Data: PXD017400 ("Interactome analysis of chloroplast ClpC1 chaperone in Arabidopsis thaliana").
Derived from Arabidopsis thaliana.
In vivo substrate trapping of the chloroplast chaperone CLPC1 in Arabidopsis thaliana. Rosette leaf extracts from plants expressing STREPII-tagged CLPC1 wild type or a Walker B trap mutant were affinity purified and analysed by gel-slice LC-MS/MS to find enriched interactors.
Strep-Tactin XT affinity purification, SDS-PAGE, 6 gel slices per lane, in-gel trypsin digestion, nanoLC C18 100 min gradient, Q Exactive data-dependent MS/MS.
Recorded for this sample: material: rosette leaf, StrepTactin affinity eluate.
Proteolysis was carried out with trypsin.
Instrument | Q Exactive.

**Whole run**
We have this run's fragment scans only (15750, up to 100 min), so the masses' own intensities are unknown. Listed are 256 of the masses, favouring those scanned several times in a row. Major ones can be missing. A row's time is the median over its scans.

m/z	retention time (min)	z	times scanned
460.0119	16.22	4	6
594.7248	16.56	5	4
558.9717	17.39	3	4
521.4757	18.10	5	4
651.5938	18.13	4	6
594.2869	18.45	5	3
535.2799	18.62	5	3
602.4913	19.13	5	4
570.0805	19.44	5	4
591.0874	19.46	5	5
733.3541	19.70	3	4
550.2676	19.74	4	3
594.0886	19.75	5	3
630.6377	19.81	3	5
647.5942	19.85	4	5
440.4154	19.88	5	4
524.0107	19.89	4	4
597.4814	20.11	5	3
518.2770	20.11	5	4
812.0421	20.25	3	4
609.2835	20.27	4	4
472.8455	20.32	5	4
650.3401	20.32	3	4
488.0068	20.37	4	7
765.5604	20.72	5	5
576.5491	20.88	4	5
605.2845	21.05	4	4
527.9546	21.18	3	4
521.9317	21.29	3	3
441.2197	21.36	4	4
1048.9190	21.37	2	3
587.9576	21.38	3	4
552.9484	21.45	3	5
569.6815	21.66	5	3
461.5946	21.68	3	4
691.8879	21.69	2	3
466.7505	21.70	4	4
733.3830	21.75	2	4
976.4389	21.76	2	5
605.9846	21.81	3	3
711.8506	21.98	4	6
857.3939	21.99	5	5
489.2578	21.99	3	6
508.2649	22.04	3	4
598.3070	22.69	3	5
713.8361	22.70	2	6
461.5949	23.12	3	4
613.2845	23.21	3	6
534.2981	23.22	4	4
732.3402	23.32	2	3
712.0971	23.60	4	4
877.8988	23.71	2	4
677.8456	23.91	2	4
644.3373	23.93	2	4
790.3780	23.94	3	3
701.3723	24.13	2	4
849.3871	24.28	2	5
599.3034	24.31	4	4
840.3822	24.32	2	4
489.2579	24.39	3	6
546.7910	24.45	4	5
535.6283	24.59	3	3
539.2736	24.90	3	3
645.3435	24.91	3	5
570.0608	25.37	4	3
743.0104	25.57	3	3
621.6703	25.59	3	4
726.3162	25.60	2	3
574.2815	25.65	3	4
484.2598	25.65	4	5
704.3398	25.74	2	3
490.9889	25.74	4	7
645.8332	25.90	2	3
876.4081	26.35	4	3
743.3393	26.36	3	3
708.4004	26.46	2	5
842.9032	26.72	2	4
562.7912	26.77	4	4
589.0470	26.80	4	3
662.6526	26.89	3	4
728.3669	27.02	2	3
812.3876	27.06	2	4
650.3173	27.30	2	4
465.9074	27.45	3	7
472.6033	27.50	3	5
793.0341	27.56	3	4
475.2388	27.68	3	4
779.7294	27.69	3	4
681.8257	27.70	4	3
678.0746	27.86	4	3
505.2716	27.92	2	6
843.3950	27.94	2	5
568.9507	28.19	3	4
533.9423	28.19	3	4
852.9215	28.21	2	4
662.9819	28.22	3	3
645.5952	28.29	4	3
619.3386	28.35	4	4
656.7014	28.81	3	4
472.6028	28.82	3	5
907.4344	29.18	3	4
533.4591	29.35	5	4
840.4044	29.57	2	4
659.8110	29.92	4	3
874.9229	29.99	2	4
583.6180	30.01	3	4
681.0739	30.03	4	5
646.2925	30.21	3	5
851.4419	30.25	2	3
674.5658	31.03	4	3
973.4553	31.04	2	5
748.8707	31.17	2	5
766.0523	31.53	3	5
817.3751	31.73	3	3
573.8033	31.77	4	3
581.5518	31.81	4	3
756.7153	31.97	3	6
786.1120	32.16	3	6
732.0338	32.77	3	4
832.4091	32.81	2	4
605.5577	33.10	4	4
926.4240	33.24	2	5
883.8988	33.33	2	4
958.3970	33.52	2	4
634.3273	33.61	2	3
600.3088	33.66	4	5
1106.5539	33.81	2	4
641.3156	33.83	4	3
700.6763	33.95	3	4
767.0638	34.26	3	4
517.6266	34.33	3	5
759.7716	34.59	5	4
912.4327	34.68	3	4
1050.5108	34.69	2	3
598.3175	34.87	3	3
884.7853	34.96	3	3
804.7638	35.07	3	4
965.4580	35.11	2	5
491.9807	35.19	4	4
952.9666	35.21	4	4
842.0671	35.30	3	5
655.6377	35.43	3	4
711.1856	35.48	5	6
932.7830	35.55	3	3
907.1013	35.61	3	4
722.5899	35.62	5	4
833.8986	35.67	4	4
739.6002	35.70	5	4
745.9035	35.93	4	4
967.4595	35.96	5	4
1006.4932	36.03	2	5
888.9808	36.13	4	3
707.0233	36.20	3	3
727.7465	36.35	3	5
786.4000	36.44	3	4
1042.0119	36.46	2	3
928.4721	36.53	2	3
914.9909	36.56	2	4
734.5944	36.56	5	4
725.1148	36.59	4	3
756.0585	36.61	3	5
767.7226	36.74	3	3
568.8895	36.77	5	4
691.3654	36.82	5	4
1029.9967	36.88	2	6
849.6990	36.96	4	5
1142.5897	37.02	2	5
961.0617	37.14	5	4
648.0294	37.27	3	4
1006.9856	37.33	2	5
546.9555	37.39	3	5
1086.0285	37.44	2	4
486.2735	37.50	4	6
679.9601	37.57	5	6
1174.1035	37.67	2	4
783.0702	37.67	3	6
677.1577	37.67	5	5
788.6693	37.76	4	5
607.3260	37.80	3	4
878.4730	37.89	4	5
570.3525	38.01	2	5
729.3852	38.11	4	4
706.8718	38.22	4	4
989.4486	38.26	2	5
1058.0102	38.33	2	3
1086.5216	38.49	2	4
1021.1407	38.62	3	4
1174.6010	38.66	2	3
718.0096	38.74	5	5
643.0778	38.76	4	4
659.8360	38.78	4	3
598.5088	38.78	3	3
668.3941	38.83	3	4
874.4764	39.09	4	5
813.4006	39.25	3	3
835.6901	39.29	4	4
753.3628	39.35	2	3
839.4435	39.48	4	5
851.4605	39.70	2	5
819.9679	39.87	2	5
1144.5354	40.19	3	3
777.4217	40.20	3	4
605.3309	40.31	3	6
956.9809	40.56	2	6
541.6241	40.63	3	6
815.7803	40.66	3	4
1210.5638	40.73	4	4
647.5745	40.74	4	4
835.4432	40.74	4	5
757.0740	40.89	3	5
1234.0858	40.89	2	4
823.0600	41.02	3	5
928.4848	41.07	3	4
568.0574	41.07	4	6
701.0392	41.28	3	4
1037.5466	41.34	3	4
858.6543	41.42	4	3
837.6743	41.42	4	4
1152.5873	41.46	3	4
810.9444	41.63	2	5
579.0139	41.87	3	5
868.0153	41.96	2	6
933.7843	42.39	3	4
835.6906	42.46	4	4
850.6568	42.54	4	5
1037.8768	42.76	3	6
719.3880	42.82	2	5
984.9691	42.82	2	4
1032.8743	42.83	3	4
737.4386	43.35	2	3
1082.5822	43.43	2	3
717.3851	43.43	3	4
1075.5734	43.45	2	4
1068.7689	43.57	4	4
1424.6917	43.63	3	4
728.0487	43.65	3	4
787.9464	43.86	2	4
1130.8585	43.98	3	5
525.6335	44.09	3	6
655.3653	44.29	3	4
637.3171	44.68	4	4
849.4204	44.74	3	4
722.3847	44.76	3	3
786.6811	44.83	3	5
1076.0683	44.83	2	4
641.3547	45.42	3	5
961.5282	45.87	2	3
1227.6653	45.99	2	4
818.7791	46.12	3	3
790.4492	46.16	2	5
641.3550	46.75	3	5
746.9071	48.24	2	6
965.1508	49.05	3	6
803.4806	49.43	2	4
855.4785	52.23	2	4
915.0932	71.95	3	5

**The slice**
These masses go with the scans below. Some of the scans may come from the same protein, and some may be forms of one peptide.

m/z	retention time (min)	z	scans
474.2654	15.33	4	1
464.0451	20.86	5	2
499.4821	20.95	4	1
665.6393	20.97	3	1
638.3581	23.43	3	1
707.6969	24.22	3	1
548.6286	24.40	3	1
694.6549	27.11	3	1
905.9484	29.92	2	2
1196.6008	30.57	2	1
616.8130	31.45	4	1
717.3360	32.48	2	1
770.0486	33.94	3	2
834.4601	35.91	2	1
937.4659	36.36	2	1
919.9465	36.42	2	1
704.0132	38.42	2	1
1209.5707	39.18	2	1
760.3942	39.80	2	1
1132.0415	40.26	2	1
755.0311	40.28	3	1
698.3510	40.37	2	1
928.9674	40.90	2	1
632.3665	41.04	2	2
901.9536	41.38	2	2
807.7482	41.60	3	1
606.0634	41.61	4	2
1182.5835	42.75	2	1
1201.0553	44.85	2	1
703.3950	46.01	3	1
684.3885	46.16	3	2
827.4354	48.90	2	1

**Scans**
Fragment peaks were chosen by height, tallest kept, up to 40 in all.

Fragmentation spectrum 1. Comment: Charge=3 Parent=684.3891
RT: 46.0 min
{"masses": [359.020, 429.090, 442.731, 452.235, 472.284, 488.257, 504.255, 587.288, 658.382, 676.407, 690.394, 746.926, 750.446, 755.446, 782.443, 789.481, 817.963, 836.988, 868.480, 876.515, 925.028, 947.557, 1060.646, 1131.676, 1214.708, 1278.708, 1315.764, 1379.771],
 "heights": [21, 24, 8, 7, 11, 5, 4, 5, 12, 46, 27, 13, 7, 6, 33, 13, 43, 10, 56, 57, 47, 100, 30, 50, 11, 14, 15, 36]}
Identified fragments: 676.407 y7; 789.481 y8 +I; 876.515 y9 +S; 947.557 y10 +A; 1060.646 y11 +L; 1131.676 y12 +A; 1278.708 y13 +M[Oxidation]; 1379.771 y14 +T; 690.394 y14(2+); 746.926 y15(2+) +L; 782.443 y16(2+) +A; 817.963 y17(2+) +A; 868.480 y18(2+) +T; 925.028 y19(2+) +L; 658.382 y7-18; 1214.708 y13-64; 1315.764 y14-64; 750.446 y16-64(2+)
Possible peptides:
#1 TTLTAALTM[Oxidation]ALASIGSSVAKK, probability 99%
Source protein: Elongation factor Tu, chloroplastic (TUFA, P17745)

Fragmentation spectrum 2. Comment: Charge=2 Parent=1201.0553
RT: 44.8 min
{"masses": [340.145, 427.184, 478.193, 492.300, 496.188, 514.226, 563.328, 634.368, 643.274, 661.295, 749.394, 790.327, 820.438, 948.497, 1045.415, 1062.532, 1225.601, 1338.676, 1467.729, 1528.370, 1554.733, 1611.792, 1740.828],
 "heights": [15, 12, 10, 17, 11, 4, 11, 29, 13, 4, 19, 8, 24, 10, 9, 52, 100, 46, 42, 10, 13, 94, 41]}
Identified fragments: 492.300 y4; 563.328 y5 +A; 634.368 y6 +A; 749.394 y7 +D; 820.438 y8 +A; 948.497 y9 +Q; 1062.532 y10 +N; 1225.601 y11 +Y; 1338.676 y12 +I; 1467.729 y13 +E; 1554.733 y14 +S; 1611.792 y15 +G; 1740.828 y16 +E; 340.145 b3 +[Gln->pyro-Glu]-QDI; 427.184 b4 +S; 661.295 b6 +SF; 790.327 b7 +E; 643.274 b6-18; 1045.415 b10-18
Possible peptides:
#1 [Gln->pyro-Glu]-QDISSFEGSEIYNQADAAGFIR, probability 99%
Source protein: Conserved oligomeric Golgi complex subunit 2 (AT9943_LOCUS16582, A0A7G2F0N3)

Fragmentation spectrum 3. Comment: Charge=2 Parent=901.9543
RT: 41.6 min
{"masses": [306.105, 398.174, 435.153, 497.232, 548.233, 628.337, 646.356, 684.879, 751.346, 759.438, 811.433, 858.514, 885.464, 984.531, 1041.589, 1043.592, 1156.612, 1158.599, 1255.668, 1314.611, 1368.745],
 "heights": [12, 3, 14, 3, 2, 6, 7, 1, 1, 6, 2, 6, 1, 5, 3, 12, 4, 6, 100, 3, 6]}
Identified fragments: 646.356 y6; 759.438 y7 +I; 858.514 y8 +V; 1043.592 y10 +GQ; 1158.599 y11 +D; 1255.668 y12 +P; 628.337 y12(2+); 1368.745 y13 +L; 684.879 y13(2+); 306.105 b2 +[Formyl]-NY; 435.153 b3 +E; 548.233 b4 +L
Possible peptides:
#1 [Formyl]-NYELPDGQVITIGAER, probability 85%
Source protein: Actin-7 (ACT7, P53492) (or a close relative)

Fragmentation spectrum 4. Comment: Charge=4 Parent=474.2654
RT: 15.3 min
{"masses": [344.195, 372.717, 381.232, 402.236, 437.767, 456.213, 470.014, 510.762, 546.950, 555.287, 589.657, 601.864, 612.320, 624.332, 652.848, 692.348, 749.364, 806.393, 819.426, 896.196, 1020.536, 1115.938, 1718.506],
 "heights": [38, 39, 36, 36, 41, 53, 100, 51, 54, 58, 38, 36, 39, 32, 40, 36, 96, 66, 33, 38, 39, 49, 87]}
Identified fragments: 456.213 y4; 555.287 y5 +V; 692.348 y6 +H; 749.364 y7 +G; 1020.536 y10 +GTI; 510.762 y10(2+); 624.332 y12(2+) +NI; 819.426 y15(2+) +PH[Carbamidomethyl]V; 381.232 b6(2+); 437.767 b7(2+) +I; 601.864 b11(2+); 372.717 b6-17(2+); 470.014 parent-17(4+)
Possible peptides:
#1 KKPH[Carbamidomethyl]VNIGTIGHVDHGK, probability 25%
#2 KK[Carbamidomethyl]PHVNIGTIGHVDHGK, probability 20%
#3 K[Carbamidomethyl]KPHVNIGTIGHVDHGK, probability 15%
#4 [Carbamidomethyl]-KKPHVNIGTIGHVDHGK, probability 10%
The site of the modification is ambiguous.
Source protein: Elongation factor Tu, chloroplastic (TUFA, P17745), if the peptide is right

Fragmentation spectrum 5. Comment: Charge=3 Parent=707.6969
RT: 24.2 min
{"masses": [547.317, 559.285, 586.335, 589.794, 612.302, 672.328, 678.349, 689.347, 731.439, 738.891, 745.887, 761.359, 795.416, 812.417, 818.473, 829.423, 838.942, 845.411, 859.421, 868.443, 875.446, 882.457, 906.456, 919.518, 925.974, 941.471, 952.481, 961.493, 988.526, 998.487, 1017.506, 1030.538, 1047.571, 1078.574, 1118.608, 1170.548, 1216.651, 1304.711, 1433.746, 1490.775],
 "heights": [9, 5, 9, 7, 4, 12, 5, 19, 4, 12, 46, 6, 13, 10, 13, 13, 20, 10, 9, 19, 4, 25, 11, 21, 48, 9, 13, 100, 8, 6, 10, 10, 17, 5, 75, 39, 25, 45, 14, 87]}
Identified fragments: 731.439 y6; 919.518 y8 +TS; 1047.571 y9 +Q; 1118.608 y10 +A; 1304.711 y12 +SV; 1433.746 y13 +E; 1490.775 y14 +G; 745.887 y14(2+); 838.942 y16(2+) +SV; 882.457 y17(2+) +S; 925.974 y18(2+) +S; 961.493 y19(2+) +A; 1030.538 y9-17; 952.481 y19-18(2+)
Possible peptides:
#1 AQASSSVGESVAQTSEKDVLK, probability 99%
Source protein: Fe-S cluster assembly factor HCF101, chloroplastic (HCF101, Q6STH5)

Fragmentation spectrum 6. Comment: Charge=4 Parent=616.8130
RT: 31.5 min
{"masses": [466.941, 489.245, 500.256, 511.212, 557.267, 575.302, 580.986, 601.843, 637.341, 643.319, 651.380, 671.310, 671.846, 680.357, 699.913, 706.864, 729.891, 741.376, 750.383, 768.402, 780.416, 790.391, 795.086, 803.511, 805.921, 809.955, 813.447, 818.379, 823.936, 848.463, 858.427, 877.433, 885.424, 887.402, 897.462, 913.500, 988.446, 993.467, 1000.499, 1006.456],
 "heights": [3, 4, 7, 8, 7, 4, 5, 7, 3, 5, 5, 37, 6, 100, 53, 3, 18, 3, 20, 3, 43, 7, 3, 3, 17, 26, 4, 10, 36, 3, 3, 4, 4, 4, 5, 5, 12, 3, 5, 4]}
Identified fragments: 489.245 y4; 993.467 y8; 680.357 y11(2+) +PLR; 729.891 y12(2+) +V; 780.416 y13(2+) +T; 823.936 y14(2+) +S; 897.462 y15(2+) +F; 500.256 b4; 557.267 b5 +G; 671.310 b6 +N; 818.379 b7 +F; 1006.456 b9 +ST; 858.427 b15(2+); 671.846 y11-17(2+); 887.402 b8-18; 988.446 b9-18; 643.319 a6; 790.391 a7
Possible peptides:
#1 RVEDGNFSTVPLRDEFLENAR, probability 99%
Source protein: Eukaryotic translation initiation factor 3 subunit E (TIF3E1, Q9C5Z3)

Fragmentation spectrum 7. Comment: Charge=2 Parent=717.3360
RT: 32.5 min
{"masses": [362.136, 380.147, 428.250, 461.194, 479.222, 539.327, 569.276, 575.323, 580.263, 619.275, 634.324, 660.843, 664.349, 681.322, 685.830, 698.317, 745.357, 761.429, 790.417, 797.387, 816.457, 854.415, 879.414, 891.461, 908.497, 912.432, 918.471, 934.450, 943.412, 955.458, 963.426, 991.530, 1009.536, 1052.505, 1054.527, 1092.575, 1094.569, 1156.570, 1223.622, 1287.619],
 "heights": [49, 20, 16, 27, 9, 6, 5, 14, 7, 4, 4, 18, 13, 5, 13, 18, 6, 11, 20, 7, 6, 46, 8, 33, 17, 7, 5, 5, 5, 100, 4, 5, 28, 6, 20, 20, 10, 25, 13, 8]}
Identified fragments: 569.276 y4; 698.317 y5 +E; 797.387 y6 +V; 854.415 y7 +G; 955.458 y8 +T; 1054.527 y9 +V; 380.147 b3 +[Formyl]-SYT; 580.263 b5 +VT; 634.324 y5-64; 790.417 y7-64; 891.461 y8-64; 362.136 b3-18; 619.275 b6-18
Possible peptides:
#1 [Formyl]-SYTVTGVEM[Oxidation]FQK, probability 70%
#2 S[Formyl]YTVTGVEM[Oxidation]FQK, probability 10%
#3 SYT[Formyl]VTGVEM[Oxidation]FQK, probability 5%
The site of the modification is ambiguous.
Source protein: Elongation factor Tu, chloroplastic (TUFA, P17745)

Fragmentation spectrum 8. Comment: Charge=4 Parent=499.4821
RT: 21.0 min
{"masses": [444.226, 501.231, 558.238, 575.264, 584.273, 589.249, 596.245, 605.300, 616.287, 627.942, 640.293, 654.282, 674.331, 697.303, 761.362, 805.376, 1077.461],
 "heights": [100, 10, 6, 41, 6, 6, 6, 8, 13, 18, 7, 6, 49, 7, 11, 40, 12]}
Identified fragments: 444.226 y4; 575.264 y5 +M; 674.331 y6 +V; 805.376 y7 +M; 697.303 y12(2+); 761.362 y13(2+) +K; 584.273 y15(3+) +ND; 627.942 y16(3+) +M; 558.238 y5-17
Possible peptides:
#1 IMNDKDEESKMVMPGDR, probability 99%
Source protein: Elongation factor Tu, chloroplastic (TUFA, P17745)

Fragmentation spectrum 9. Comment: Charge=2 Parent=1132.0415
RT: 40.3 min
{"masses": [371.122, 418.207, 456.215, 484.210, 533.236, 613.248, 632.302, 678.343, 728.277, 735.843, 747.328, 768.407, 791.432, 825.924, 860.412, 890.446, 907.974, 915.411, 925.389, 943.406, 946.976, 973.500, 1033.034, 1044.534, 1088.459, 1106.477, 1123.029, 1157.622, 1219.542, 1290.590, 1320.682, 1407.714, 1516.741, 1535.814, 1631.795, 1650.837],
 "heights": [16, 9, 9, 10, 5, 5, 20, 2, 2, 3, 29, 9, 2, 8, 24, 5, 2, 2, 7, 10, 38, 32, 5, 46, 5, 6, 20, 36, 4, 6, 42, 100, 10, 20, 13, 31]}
Identified fragments: 418.207 y3 +ENR; 533.236 y4 +D; 632.302 y5 +V; 747.328 y6 +D; 860.412 y7 +I; 973.500 y8 +L; 1044.534 y9 +A; 1157.622 y10 +L; 1320.682 y11 +Y; 1407.714 y12 +S; 1535.814 y13 +K; 768.407 y13(2+); 1650.837 y14 +D; 825.924 y14(2+); 890.446 y15(2+) +E; 946.976 y16(2+) +L; 371.122 b4; 484.210 b5 +L; 613.248 b6 +E; 728.277 b7 +D; 943.406 b9 +KS; 1106.477 b10 +Y; 1219.542 b11 +L; 1290.590 b12 +A; 1516.741 b14 +LI; 1631.795 b15 +D; 925.389 b9-18; 1088.459 b10-18; 915.411 a9; 1123.029 parent-18(2+)
Possible peptides:
#1 [Gln->pyro-Glu]-QSGDLEDKSYLALIDVDENR, probability 99%
Source protein: Pentatricopeptide repeat-containing protein At1g02150 (At1g02150, Q8LPS6)

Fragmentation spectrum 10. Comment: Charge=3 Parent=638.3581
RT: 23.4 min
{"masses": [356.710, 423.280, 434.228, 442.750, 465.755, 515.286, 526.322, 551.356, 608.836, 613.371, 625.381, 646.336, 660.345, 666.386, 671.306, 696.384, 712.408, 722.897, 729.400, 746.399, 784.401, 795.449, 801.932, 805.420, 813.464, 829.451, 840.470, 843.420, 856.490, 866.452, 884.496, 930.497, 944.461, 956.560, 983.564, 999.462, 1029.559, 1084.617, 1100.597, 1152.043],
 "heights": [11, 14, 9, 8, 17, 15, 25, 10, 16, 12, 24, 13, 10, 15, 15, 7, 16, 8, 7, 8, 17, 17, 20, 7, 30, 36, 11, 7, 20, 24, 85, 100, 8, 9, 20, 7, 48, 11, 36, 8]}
Identified fragments: 551.356 y4; 666.386 y5 +D; 829.451 y6 +Y; 930.497 y7 +T; 465.755 y7(2+); 1029.559 y8 +V; 515.286 y8(2+); 1100.597 y9 +A; 625.381 b5; 712.408 b6 +S; 356.710 b6(2+); 813.464 b7 +T; 884.496 b8 +A; 442.750 b8(2+); 983.564 b9 +V; 1084.617 b10 +T; 795.449 b7-18
Possible peptides:
#1 IRQQVSTAVTYDKYLK, probability 99%
Source protein: Fe-S cluster assembly factor HCF101, chloroplastic (HCF101, Q6STH5)

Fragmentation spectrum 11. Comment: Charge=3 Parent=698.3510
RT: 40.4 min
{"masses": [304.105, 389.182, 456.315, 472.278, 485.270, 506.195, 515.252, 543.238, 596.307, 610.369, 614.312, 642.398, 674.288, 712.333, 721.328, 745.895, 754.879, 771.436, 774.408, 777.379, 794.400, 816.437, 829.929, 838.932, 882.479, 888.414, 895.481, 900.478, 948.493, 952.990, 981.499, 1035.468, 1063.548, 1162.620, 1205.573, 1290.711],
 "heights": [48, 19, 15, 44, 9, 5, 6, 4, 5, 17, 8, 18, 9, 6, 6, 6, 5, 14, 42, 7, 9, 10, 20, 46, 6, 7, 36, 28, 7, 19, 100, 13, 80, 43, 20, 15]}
Identified fragments: 456.315 y4; 642.398 y5 +W; 771.436 y6 +E; 900.478 y7 +E; 1063.548 y8 +Y; 1162.620 y9 +V; 1290.711 y10 +K; 745.895 y12(2+) +AE; 774.408 y13(2+) +G; 838.932 y14(2+) +E; 895.481 y15(2+) +I; 952.990 y16(2+) +D; 981.499 y17(2+) +G; 674.288 b7; 882.479 y7-18; 829.929 y14-18(2+)
Possible peptides:
#1 MGDIEGAEKVYEEWLPVK, probability 99%
Source protein: Pentatricopeptide repeat-containing protein At1g02150 (At1g02150, Q8LPS6)

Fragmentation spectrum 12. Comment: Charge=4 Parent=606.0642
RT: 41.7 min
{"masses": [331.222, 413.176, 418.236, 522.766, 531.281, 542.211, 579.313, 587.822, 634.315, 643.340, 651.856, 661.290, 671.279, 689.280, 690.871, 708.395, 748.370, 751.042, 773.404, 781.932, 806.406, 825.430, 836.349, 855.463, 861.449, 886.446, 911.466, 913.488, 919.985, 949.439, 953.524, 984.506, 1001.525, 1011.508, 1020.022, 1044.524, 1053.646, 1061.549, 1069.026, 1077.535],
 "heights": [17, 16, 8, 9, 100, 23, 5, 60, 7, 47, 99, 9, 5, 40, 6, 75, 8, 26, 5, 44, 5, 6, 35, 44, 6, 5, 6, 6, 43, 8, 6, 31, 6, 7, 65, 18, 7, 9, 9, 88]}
Identified fragments: 331.222 y2 +RR; 418.236 y6(2+); 1061.549 y8 +PE; 531.281 y8(2+); 587.822 y9(2+) +L; 651.856 y10(2+) +Q; 708.395 y11(2+) +L; 781.932 y12(2+) +F; 855.463 y13(2+) +F; 919.985 y14(2+) +E; 984.506 y15(2+) +E; 1020.022 y16(2+) +A; 1077.535 y17(2+) +D; 751.042 y18(3+) +P; 1044.524 y8-17; 522.766 y8-17(2+); 579.313 y9-17(2+); 643.340 y10-17(2+); 773.404 y12-17(2+); 911.466 y14-17(2+); 1011.508 y16-17(2+); 1069.026 y17-17(2+); 542.211 internal PDAEE; 689.280 internal PDAEEF
Possible peptides:
#1 GIPDAEEFFLQLPENFKDRR, probability 99%
Source protein: Pentatricopeptide repeat-containing protein At1g02150 (At1g02150, Q8LPS6)

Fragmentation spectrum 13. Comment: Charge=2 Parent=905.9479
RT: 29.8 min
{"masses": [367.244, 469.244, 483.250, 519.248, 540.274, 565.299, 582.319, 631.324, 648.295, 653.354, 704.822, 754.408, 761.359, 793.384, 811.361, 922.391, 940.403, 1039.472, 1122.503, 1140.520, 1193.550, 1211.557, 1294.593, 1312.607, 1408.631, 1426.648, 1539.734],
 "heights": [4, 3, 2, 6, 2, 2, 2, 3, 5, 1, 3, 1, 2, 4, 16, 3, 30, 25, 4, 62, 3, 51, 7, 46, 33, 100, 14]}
Identified fragments: 648.295 y5; 811.361 y6 +Y; 940.403 y7 +E; 1039.472 y8 +V; 1140.520 y9 +T; 1211.557 y10 +A; 1312.607 y11 +T; 1426.648 y12 +N; 1539.734 y13 +I; 922.391 y7-18; 1122.503 y9-18; 1193.550 y10-18; 1294.593 y11-18; 1408.631 y12-18; 704.822 y12-18(2+); 761.359 y13-18(2+); 754.408 b8-18
Possible peptides:
#1 GITINTATVEYETENR, probability 99%
Source protein: Elongation factor Tu, chloroplastic (TUFA, P17745)

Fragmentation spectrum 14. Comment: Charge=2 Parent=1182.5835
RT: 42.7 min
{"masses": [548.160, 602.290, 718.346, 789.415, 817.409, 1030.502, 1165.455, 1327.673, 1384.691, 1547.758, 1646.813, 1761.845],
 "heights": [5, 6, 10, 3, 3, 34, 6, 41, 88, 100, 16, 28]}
Identified fragments: 602.290 y5; 1030.502 y9; 1327.673 y12 +PSL; 1384.691 y13 +G; 1547.758 y14 +Y; 1646.813 y15 +V; 1761.845 y16 +D; 718.346 b7; 817.409 b8 +V; 789.415 a8
Possible peptides:
#1 VGIFDADVYGPSLPTMVNPESR, probability 90%
Source protein: Fe-S cluster assembly factor HCF101, chloroplastic (HCF101, Q6STH5)

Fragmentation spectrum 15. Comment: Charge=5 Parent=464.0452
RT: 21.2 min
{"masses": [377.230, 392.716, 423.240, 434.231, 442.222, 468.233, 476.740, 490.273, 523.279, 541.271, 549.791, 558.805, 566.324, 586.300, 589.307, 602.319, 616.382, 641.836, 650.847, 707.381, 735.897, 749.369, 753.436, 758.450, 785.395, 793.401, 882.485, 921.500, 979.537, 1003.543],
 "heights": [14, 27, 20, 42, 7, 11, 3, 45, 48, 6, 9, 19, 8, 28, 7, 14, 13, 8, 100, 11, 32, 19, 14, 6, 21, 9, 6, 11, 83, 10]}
Identified fragments: 616.382 y5; 753.436 y6 +H; 377.230 y6(2+); 882.485 y7 +E; 979.537 y8 +P; 490.273 y8(2+); 558.805 y9(2+) +H; 602.319 y10(2+) +S; 650.847 y11(2+) +P; 434.231 y11(3+); 707.381 y12(2+) +L; 735.897 y13(2+) +G; 523.279 y14(3+) +P; 423.240 b4; 586.300 b5 +Y; 749.369 b6 +Y; 549.791 y9-18(2+); 641.836 y11-18(2+)
Possible peptides:
#1 VSHVYYPGLPSHPEHELAKR, probability 99%
Source protein: Cystathionine gamma-synthase 1, chloroplastic (CGS1, P55217)

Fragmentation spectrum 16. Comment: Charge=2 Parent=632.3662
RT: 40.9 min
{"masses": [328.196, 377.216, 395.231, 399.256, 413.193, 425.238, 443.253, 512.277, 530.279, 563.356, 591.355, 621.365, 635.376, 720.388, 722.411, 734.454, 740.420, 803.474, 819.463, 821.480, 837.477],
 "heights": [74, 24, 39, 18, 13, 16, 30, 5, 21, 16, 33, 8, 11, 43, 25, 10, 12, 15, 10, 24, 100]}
Identified fragments: 443.253 y4; 530.279 y5 +S; 740.420 y7 +PL; 837.477 y8 +P; 621.365 b6; 734.454 b7 +L; 821.480 b8 +S; 425.238 y4-18; 512.277 y5-18; 722.411 y7-18; 819.463 y8-18; 803.474 b8-18; 395.231 internal PPLS; 591.355 internal PPLSPV
Possible peptides:
#1 LVDVPPLSPVEV, probability 90%
Source protein: Fe-S cluster assembly factor HCF101, chloroplastic (HCF101, Q6STH5)

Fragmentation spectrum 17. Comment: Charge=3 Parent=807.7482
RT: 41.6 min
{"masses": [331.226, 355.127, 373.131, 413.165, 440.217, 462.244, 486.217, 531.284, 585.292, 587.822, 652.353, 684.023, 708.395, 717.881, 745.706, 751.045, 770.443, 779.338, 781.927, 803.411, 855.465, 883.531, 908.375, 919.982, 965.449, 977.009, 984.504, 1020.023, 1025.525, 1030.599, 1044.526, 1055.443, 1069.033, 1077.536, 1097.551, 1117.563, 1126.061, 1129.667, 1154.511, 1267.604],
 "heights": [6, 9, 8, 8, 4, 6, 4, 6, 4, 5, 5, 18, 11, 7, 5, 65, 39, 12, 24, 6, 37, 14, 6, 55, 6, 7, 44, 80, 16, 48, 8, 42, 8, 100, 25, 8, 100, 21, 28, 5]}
Same neutral mass as scan 12, at another charge and at about the same time. The peaks in common include that scan's y11(2+), y12(2+), y13(2+), y14(2+), y15(2+), y16(2+), y17(2+) and y18(3+).
Identified fragments: 531.284 y8(2+); 587.822 y9(2+) +L; 708.395 y11(2+) +LQ; 781.927 y12(2+) +F; 855.465 y13(2+) +F; 919.982 y14(2+) +E; 984.504 y15(2+) +E; 1020.023 y16(2+) +A; 1077.536 y17(2+) +D; 1126.061 y18(2+) +P; 751.045 y18(3+); 1044.526 y8-17; 1069.033 y17-17(2+); 413.165 internal PDAE
Possible peptides:
#1 GIPDAEEFFLQLPENFKDRR, probability 99%
Source protein: Pentatricopeptide repeat-containing protein At1g02150 (At1g02150, Q8LPS6)
Looks chimeric with: EENLVFLPGDALGLK, 2+, precursor 807.95. Ions: 486.217 b4; 585.292 b5; 770.443 y8; 883.531 y9; 1030.599 y10; 1129.667 y11

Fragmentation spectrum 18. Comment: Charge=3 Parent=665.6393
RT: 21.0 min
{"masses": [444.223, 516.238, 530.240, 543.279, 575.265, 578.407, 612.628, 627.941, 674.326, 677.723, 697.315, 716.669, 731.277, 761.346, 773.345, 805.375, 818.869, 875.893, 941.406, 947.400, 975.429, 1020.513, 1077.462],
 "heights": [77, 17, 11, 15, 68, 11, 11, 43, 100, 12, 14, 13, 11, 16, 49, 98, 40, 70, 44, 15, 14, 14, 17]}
The same neutral mass as scan 8, in a different charge state and at about the same time. Recurring here: that scan's y4, y5, y6, y7, y12(2+) and y13(2+).
Identified fragments: 444.223 y4; 575.265 y5 +M; 674.326 y6 +V; 805.375 y7 +M; 1020.513 y9 +SK; 697.315 y12(2+) +DEE; 761.346 y13(2+) +K; 818.869 y14(2+) +D; 875.893 y15(2+) +N; 941.406 y16(2+) +M
Possible peptides:
#1 IMNDKDEESKMVMPGDR, probability 99%
Source protein: Elongation factor Tu, chloroplastic (TUFA, P17745)

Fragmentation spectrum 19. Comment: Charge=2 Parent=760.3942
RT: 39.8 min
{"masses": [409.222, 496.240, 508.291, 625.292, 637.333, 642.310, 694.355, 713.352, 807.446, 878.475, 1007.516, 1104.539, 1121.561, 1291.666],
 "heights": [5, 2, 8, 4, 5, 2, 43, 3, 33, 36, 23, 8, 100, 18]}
Identified fragments: 409.222 y3 +SFR; 508.291 y4 +V; 637.333 y5 +E; 694.355 y6 +G; 807.446 y7 +L; 878.475 y8 +A; 1007.516 y9 +E; 1121.561 y10 +N; 1291.666 y12 +GI; 642.310 b6; 713.352 b7 +A; 1104.539 y10-17; 496.240 b5-17; 625.292 b6-17
Possible peptides:
#1 DLGINEALGEVSFR, probability 99%
Source protein: Fe-S cluster assembly factor HCF101, chloroplastic (HCF101, Q6STH5)

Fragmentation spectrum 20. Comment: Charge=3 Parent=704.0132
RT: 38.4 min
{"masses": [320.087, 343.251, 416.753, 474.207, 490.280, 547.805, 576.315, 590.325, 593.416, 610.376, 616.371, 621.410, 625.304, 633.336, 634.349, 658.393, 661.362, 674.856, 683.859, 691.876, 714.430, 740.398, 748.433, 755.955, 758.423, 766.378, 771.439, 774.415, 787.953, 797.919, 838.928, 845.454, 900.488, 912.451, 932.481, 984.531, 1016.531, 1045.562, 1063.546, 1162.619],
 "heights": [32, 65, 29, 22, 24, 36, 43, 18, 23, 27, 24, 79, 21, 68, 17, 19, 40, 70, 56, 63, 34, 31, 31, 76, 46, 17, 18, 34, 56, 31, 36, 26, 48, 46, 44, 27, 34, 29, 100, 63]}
Identified fragments: 771.439 y6; 900.488 y7 +E; 1063.546 y8 +Y; 1162.619 y9 +V; 774.415 y13(2+); 838.928 y14(2+) +E; 320.087 b3 +M[Oxidation]GD; 474.207 b9(2+)
Possible peptides:
#1 M[Oxidation]GDIEGAEKVYEEWLPVK picked at isotope +1, probability 90%
Source protein: Pentatricopeptide repeat-containing protein At1g02150 (At1g02150, Q8LPS6)

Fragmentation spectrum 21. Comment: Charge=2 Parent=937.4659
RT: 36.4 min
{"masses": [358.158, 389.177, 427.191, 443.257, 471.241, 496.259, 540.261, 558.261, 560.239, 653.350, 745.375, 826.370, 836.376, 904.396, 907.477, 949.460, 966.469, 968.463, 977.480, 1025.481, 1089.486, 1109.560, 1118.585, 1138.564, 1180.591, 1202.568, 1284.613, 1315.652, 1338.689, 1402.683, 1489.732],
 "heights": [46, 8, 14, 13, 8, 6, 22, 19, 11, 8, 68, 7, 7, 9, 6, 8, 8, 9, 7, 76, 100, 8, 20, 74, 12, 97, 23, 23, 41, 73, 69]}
Identified fragments: 496.259 y4; 904.396 y7 +NFM[Oxidation]; 1089.486 y9 +GQ; 1202.568 y10 +I; 1315.652 y11 +I; 1402.683 y12 +S; 358.158 b3 +IED; 471.241 b4 +I; 968.463 y8-64; 1025.481 y9-64; 1138.564 y10-64; 1338.689 y12-64; 540.261 b5-18; 653.350 b6-18
Possible peptides:
#1 IEDISIIGQNFM[Oxidation]TGYR picked at isotope +1, probability 90%
Source protein: Aspartyl protease family protein 1 (APF1, Q8VYV9)

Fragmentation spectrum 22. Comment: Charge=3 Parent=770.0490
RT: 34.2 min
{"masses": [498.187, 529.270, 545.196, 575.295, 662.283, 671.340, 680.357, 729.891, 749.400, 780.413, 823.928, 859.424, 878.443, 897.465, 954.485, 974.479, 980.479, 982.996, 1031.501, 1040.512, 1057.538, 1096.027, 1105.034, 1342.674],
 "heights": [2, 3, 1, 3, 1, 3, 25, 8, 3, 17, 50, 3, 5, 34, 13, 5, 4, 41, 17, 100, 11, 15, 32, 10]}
Compared with scan 6, the neutral mass is about 156.10 Da lighter. The peaks in common include that scan's y11(2+), y12(2+), y13(2+), y14(2+) and y15(2+). Shifted by that mass: that scan's b7 to 662.283 (b6 here).
Identified fragments: 749.400 y6; 878.443 y7 +E; 575.295 y9(2+) +RD; 680.357 y11(2+) +PL; 729.891 y12(2+) +V; 780.413 y13(2+) +T; 823.928 y14(2+) +S; 897.465 y15(2+) +F; 954.485 y16(2+) +N; 982.996 y17(2+) +G; 1040.512 y18(2+) +D; 1105.034 y19(2+) +E; 662.283 b6; 1342.674 y11-17; 974.479 y17-17(2+); 1031.501 y18-18(2+); 1096.027 y19-18(2+); 498.187 b5-17
Possible peptides:
#1 VEDGNFSTVPLRDEFLENAR, probability 99%
Source protein: Eukaryotic translation initiation factor 3 subunit E (TIF3E1, Q9C5Z3)

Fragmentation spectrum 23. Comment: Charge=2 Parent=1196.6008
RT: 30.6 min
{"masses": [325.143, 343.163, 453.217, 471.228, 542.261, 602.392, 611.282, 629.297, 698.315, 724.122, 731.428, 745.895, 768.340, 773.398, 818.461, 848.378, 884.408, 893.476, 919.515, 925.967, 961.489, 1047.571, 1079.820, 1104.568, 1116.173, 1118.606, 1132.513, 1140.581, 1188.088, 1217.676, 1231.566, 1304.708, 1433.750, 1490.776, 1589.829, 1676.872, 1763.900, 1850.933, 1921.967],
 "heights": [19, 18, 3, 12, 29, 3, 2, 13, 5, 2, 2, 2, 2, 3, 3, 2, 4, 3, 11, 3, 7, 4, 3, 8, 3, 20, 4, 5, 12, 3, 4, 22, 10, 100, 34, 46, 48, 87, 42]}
Relative to scan 5, the neutral mass is about 271.12 Da heavier. The peaks in common include that scan's y9, y10, y12, y13, y14, y14(2+), y18(2+) and y19(2+).
Identified fragments: 602.392 y5; 731.428 y6 +E; 818.461 y7 +S; 919.515 y8 +T; 1047.571 y9 +Q; 1118.606 y10 +A; 1217.676 y11 +V; 1304.708 y12 +S; 1433.750 y13 +E; 1490.776 y14 +G; 745.895 y14(2+); 1589.829 y15 +V; 1676.872 y16 +S; 1763.900 y17 +S; 1850.933 y18 +S; 925.967 y18(2+); 1921.967 y19 +A; 961.489 y19(2+); 1104.568 y22(2+) +SAQ; 343.163 b4; 471.228 b5 +Q; 542.261 b6 +A; 629.297 b7 +S; 453.217 b5-18; 611.282 b7-18; 698.315 b8-18; 884.408 b10-18; 1188.088 parent-17(2+)
Possible peptides:
#1 [Acetyl]-AASAQASSSVGESVAQTSEKDVLK, probability 85%
Source protein: Fe-S cluster assembly factor HCF101, chloroplastic (HCF101, Q6STH5)

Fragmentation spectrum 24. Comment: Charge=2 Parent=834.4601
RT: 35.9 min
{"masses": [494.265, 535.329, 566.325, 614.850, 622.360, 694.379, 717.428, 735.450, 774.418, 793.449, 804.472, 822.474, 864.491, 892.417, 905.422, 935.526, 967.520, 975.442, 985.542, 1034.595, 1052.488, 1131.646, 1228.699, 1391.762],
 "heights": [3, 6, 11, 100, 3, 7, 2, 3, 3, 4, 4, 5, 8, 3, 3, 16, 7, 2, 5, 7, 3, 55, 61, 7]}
Identified fragments: 494.265 y4; 694.379 y6 +SI; 793.449 y7 +V; 864.491 y8 +A; 935.526 y9 +A; 1034.595 y10 +V; 1131.646 y11 +P; 566.325 y11(2+); 1228.699 y12 +P; 614.850 y12(2+); 1391.762 y13 +Y; 535.329 internal PPVAAV
Possible peptides:
#1 LYYPPVAAVSISYPK, probability 99%
Source protein: Protoporphyrinogen oxidase 1, chloroplastic (PPOX1, P55826)

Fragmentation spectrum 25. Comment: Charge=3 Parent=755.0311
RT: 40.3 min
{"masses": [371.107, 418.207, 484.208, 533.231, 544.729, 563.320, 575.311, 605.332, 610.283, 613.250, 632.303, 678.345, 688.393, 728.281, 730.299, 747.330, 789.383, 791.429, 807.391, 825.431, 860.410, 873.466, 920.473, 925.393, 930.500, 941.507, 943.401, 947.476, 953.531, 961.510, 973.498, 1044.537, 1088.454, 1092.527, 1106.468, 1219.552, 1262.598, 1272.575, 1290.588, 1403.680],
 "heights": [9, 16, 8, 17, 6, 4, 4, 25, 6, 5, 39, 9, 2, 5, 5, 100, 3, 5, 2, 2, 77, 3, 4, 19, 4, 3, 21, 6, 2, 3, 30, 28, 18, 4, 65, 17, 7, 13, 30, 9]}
The same neutral mass as scan 9, in a different charge state and at about the same time. The peaks in common include that scan's b12, y3, y4, y5, y6, y7, y8 and y9.
Identified fragments: 418.207 y3 +ENR; 533.231 y4 +D; 632.303 y5 +V; 747.330 y6 +D; 860.410 y7 +I; 973.498 y8 +L; 1044.537 y9 +A; 484.208 b5; 613.250 b6 +E; 728.281 b7 +D; 943.401 b9 +KS; 1106.468 b10 +Y; 1219.552 b11 +L; 610.283 b11(2+); 1290.588 b12 +A; 1403.680 b13 +L; 730.299 y6-17; 925.393 b9-18; 1088.454 b10-18; 544.729 b10-18(2+); 1272.575 b12-18; 807.391 b15-18(2+); 1262.598 a12
Possible peptides:
#1 [Gln->pyro-Glu]-QSGDLEDKSYLALIDVDENR, probability 99%
Source protein: Pentatricopeptide repeat-containing protein At1g02150 (At1g02150, Q8LPS6)

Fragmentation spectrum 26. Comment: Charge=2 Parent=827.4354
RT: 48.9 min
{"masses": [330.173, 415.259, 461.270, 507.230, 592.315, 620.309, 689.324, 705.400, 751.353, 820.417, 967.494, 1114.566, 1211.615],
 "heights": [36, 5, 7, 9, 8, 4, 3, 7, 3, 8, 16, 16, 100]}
Identified fragments: 461.270 y5; 592.315 y6 +M; 705.400 y7 +L; 820.417 y8 +D; 967.494 y9 +F; 1114.566 y10 +F; 1211.615 y11 +P; 507.230 internal FDLM; 620.309 internal PFFDL; 751.353 internal PFFDLM
Possible peptides:
#1 LTDLPFFDLMSIGGK, probability 99%
Source protein: Protoporphyrinogen oxidase 1, chloroplastic (PPOX1, P55826)

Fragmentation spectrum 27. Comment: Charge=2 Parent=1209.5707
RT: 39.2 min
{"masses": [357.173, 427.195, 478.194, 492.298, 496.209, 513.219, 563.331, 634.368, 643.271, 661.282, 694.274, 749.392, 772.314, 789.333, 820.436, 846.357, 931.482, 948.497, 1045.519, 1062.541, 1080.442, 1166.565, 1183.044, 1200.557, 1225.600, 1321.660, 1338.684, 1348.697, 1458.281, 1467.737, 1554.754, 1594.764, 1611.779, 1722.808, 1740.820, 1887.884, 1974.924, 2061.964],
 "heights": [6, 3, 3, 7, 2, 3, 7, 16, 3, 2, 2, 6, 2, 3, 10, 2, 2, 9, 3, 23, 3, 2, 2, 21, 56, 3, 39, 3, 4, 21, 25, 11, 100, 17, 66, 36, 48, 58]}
Relative to scan 2, this peptide measures about 17.03 Da heavier. Recurring here: scan 2's y9, y10, y11, y12, y13, y14, y15 and y16. Moved by the same mass: that scan's b3 to 357.173.
Identified fragments: 492.298 y4; 563.331 y5 +A; 634.368 y6 +A; 749.392 y7 +D; 820.436 y8 +A; 948.497 y9 +Q; 1062.541 y10 +N; 1225.600 y11 +Y; 1338.684 y12 +I; 1467.737 y13 +E; 1554.754 y14 +S; 1611.779 y15 +G; 1740.820 y16 +E; 1887.884 y17 +F; 1974.924 y18 +S; 2061.964 y19 +S; 357.173 b3 +QDI; 1080.442 b10; 931.482 y9-17; 1045.519 y10-17; 1321.660 y12-17; 1594.764 y15-17; 1722.808 y16-18; 661.282 b6-17; 789.333 b7-18; 846.357 b8-18; 1200.557 parent-18(2+)
Possible peptides:
#1 QDISSFEGSEIYNQADAAGFIR, probability 99%
Source protein: Conserved oligomeric Golgi complex subunit 2 (AT9943_LOCUS16582, A0A7G2F0N3)

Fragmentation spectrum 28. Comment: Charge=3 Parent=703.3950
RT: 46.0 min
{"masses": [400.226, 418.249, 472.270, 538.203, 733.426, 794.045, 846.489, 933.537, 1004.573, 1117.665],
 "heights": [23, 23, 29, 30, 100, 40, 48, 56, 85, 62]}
Identified fragments: 733.426 y7; 846.489 y8 +I; 933.537 y9 +S; 1004.573 y10 +A; 1117.665 y11 +L
Possible peptides:
#1 TTLTAALTM[Oxidation]ALASIGSSVAK[Carbamidomethyl]K, probability 35%
Source protein: Elongation factor Tu, chloroplastic (TUFA, P17745), if the peptide is right

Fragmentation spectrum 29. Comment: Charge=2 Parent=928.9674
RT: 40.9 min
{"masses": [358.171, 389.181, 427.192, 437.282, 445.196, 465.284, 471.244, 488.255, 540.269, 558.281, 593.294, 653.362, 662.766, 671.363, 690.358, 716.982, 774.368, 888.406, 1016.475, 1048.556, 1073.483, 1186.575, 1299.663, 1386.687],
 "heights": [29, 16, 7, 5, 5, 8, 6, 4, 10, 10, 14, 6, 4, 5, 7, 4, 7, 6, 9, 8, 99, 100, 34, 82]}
Identified fragments: 774.368 y6; 888.406 y7 +N; 1016.475 y8 +Q; 1073.483 y9 +G; 1186.575 y10 +I; 1299.663 y11 +I; 1386.687 y12 +S; 471.244 b4; 558.281 b5 +S; 671.363 b6 +I; 540.269 b5-18; 653.362 b6-18; 445.196 internal EDIS
Possible peptides:
#1 IEDISIIGQNFMTGYR, probability 90%
Source protein: Aspartyl protease family protein 1 (APF1, Q8VYV9)

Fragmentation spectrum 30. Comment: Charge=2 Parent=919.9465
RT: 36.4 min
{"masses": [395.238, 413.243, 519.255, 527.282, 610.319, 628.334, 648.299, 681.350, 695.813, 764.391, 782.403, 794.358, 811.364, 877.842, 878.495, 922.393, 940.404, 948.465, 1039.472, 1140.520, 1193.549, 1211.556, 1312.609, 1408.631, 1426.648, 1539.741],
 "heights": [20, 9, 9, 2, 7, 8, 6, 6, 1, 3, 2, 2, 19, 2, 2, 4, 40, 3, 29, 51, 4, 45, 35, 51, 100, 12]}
Against scan 13, the neutral mass is about 28.00 Da heavier. Shared peaks include that scan's y6, y7, y8, y9, y10, y11, y12 and y13.
Identified fragments: 519.255 y4; 648.299 y5 +E; 811.364 y6 +Y; 940.404 y7 +E; 1039.472 y8 +V; 1140.520 y9 +T; 1211.556 y10 +A; 1312.609 y11 +T; 1426.648 y12 +N; 1539.741 y13 +I; 413.243 b4; 527.282 b5 +N; 628.334 b6 +T; 922.393 y7-18; 1193.549 y10-18; 1408.631 y12-18; 610.319 b6-18; 782.403 b8-18
Possible peptides:
#1 [Formyl]-GITINTATVEYETENR, probability 55%
#2 GIT[Formyl]INTATVEYETENR, probability 30%
The site of the modification is ambiguous.
Source protein: Elongation factor Tu, chloroplastic (TUFA, P17745)

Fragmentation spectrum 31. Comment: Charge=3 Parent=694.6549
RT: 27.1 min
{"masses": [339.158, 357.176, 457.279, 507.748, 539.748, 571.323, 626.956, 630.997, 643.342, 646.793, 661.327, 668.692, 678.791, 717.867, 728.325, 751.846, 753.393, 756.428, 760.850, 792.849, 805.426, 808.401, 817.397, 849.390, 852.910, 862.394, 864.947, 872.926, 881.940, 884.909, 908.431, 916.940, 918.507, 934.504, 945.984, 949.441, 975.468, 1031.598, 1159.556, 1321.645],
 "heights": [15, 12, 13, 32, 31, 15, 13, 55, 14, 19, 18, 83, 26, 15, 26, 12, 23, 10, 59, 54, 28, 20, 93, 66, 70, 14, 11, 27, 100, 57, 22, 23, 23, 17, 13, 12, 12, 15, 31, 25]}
Identified fragments: 539.748 y8(2+); 678.791 y10(2+) +YD; 728.325 y11(2+) +V; 792.849 y12(2+) +E; 849.390 y13(2+) +L; 884.909 y14(2+) +A; 507.748 y8-64(2+); 646.793 y10-64(2+); 760.850 y12-64(2+); 817.397 y13-64(2+); 852.910 y14-64(2+)
Possible peptides:
#1 ANQALEVYDWM[Oxidation]NNRGER, probability 90%
Source protein: Pentatricopeptide repeat-containing protein At1g02150 (At1g02150, Q8LPS6)
Looks chimeric with: EVQLISFHTVSK, 2+, precursor 694.38. Ions: 357.176 b3; 571.323 y5; 805.426 y7; 918.507 y8

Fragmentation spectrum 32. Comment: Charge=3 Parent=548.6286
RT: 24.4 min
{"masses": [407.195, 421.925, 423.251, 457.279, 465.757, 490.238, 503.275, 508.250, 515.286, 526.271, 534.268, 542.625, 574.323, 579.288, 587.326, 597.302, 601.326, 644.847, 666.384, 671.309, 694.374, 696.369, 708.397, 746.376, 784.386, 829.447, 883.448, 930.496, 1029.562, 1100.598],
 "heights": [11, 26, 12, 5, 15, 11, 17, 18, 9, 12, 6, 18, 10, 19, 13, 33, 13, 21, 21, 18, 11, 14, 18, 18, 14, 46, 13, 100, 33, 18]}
Against scan 10, this peptide measures about 269.19 Da lighter. Shared peaks include scan 10's y5, y6, y7, y7(2+), y8, y8(2+) and y9.
Identified fragments: 666.384 y5; 829.447 y6 +Y; 930.496 y7 +T; 465.757 y7(2+); 1029.562 y8 +V; 515.286 y8(2+); 1100.598 y9 +A; 601.326 y10(2+) +T; 644.847 y11(2+) +S; 694.374 y12(2+) +V; 597.302 b6-18; 696.369 b7-18; 542.625 parent-18(3+); 407.195 internal YDK
Possible peptides:
#1 QQVSTAVTYDKYLK, probability 99%
Source protein: Fe-S cluster assembly factor HCF101, chloroplastic (HCF101, Q6STH5)

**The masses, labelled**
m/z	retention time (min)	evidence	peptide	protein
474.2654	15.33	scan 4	KKPH[Carbamidomethyl]VNIGTIGHVDHGK (only a guess)	TUFA, if the peptide is right
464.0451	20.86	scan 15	VSHVYYPGLPSHPEHELAKR	CGS1
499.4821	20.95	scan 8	IMNDKDEESKMVMPGDR	TUFA
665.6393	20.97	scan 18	IMNDKDEESKMVMPGDR	TUFA
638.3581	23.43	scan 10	IRQQVSTAVTYDKYLK	HCF101
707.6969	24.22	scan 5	AQASSSVGESVAQTSEKDVLK	HCF101
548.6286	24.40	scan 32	QQVSTAVTYDKYLK	HCF101
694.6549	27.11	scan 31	ANQALEVYDWM[Oxidation]NNRGER	At1g02150
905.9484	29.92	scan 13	GITINTATVEYETENR	TUFA
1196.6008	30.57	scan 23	[Acetyl]-AASAQASSSVGESVAQTSEKDVLK	HCF101
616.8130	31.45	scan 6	RVEDGNFSTVPLRDEFLENAR	TIF3E1
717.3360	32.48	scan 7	[Formyl]-SYTVTGVEM[Oxidation]FQK (site uncertain)	TUFA
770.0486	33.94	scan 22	VEDGNFSTVPLRDEFLENAR	TIF3E1
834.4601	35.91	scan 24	LYYPPVAAVSISYPK	PPOX1
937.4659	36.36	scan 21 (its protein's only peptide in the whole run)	IEDISIIGQNFM[Oxidation]TGYR picked at isotope +1	APF1 (rests on one peptide)
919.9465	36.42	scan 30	[Formyl]-GITINTATVEYETENR (site uncertain)	TUFA
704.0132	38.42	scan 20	M[Oxidation]GDIEGAEKVYEEWLPVK picked at isotope +1	At1g02150
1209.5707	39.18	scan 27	QDISSFEGSEIYNQADAAGFIR	Conserved oligomeric Golgi complex subunit 2 (A0A7G2F0N3)
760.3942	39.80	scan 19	DLGINEALGEVSFR	HCF101
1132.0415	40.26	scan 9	[Gln->pyro-Glu]-QSGDLEDKSYLALIDVDENR	At1g02150
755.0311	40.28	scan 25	[Gln->pyro-Glu]-QSGDLEDKSYLALIDVDENR	At1g02150
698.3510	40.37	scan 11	MGDIEGAEKVYEEWLPVK	At1g02150
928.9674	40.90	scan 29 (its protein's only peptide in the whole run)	IEDISIIGQNFMTGYR	APF1 (rests on one peptide)
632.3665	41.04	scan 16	LVDVPPLSPVEV	HCF101
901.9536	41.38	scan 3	[Formyl]-NYELPDGQVITIGAER	ACT7 (or a close relative)
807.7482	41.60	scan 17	GIPDAEEFFLQLPENFKDRR	At1g02150
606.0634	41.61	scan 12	GIPDAEEFFLQLPENFKDRR	At1g02150
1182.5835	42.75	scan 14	VGIFDADVYGPSLPTMVNPESR	HCF101
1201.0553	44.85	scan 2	[Gln->pyro-Glu]-QDISSFEGSEIYNQADAAGFIR	Conserved oligomeric Golgi complex subunit 2 (A0A7G2F0N3)
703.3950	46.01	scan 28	TTLTAALTM[Oxidation]ALASIGSSVAK[Carbamidomethyl]K (only a guess)	TUFA, if the peptide is right
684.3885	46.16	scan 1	TTLTAALTM[Oxidation]ALASIGSSVAKK	TUFA
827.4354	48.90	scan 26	LTDLPFFDLMSIGGK	PPOX1

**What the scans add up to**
- Scans 1, 7, 8, 13, 18 and 30: 4 peptides of Elongation factor Tu, chloroplastic (TUFA, P17745). These scans cover residues 93-113, 127-142, 330-341 and 422-438 of its 476 residues. Scans 4 and 28 may belong here too.
- Scans 5, 10, 14, 16, 19, 23 and 32: 7 peptides of Fe-S cluster assembly factor HCF101, chloroplastic (HCF101, Q6STH5). These scans cover residues 62-85, 107-120, 208-229, 422-437 and 521-532 of its 532 residues.
- Scans 6 and 22: 2 peptides of Eukaryotic translation initiation factor 3 subunit E (TIF3E1, Q9C5Z3). These scans cover residues 326-346 of its 441 residues.
- Scans 9, 11, 12, 17, 20, 25 and 31: 4 peptides of Pentatricopeptide repeat-containing protein At1g02150 (At1g02150, Q8LPS6). These scans cover residues 115-131, 151-170, 358-375 and 482-501 of its 524 residues.
- Scans 24 and 26: 2 peptides of Protoporphyrinogen oxidase 1, chloroplastic (PPOX1, P55826). These scans cover residues 159-173 and 360-374 of its 537 residues.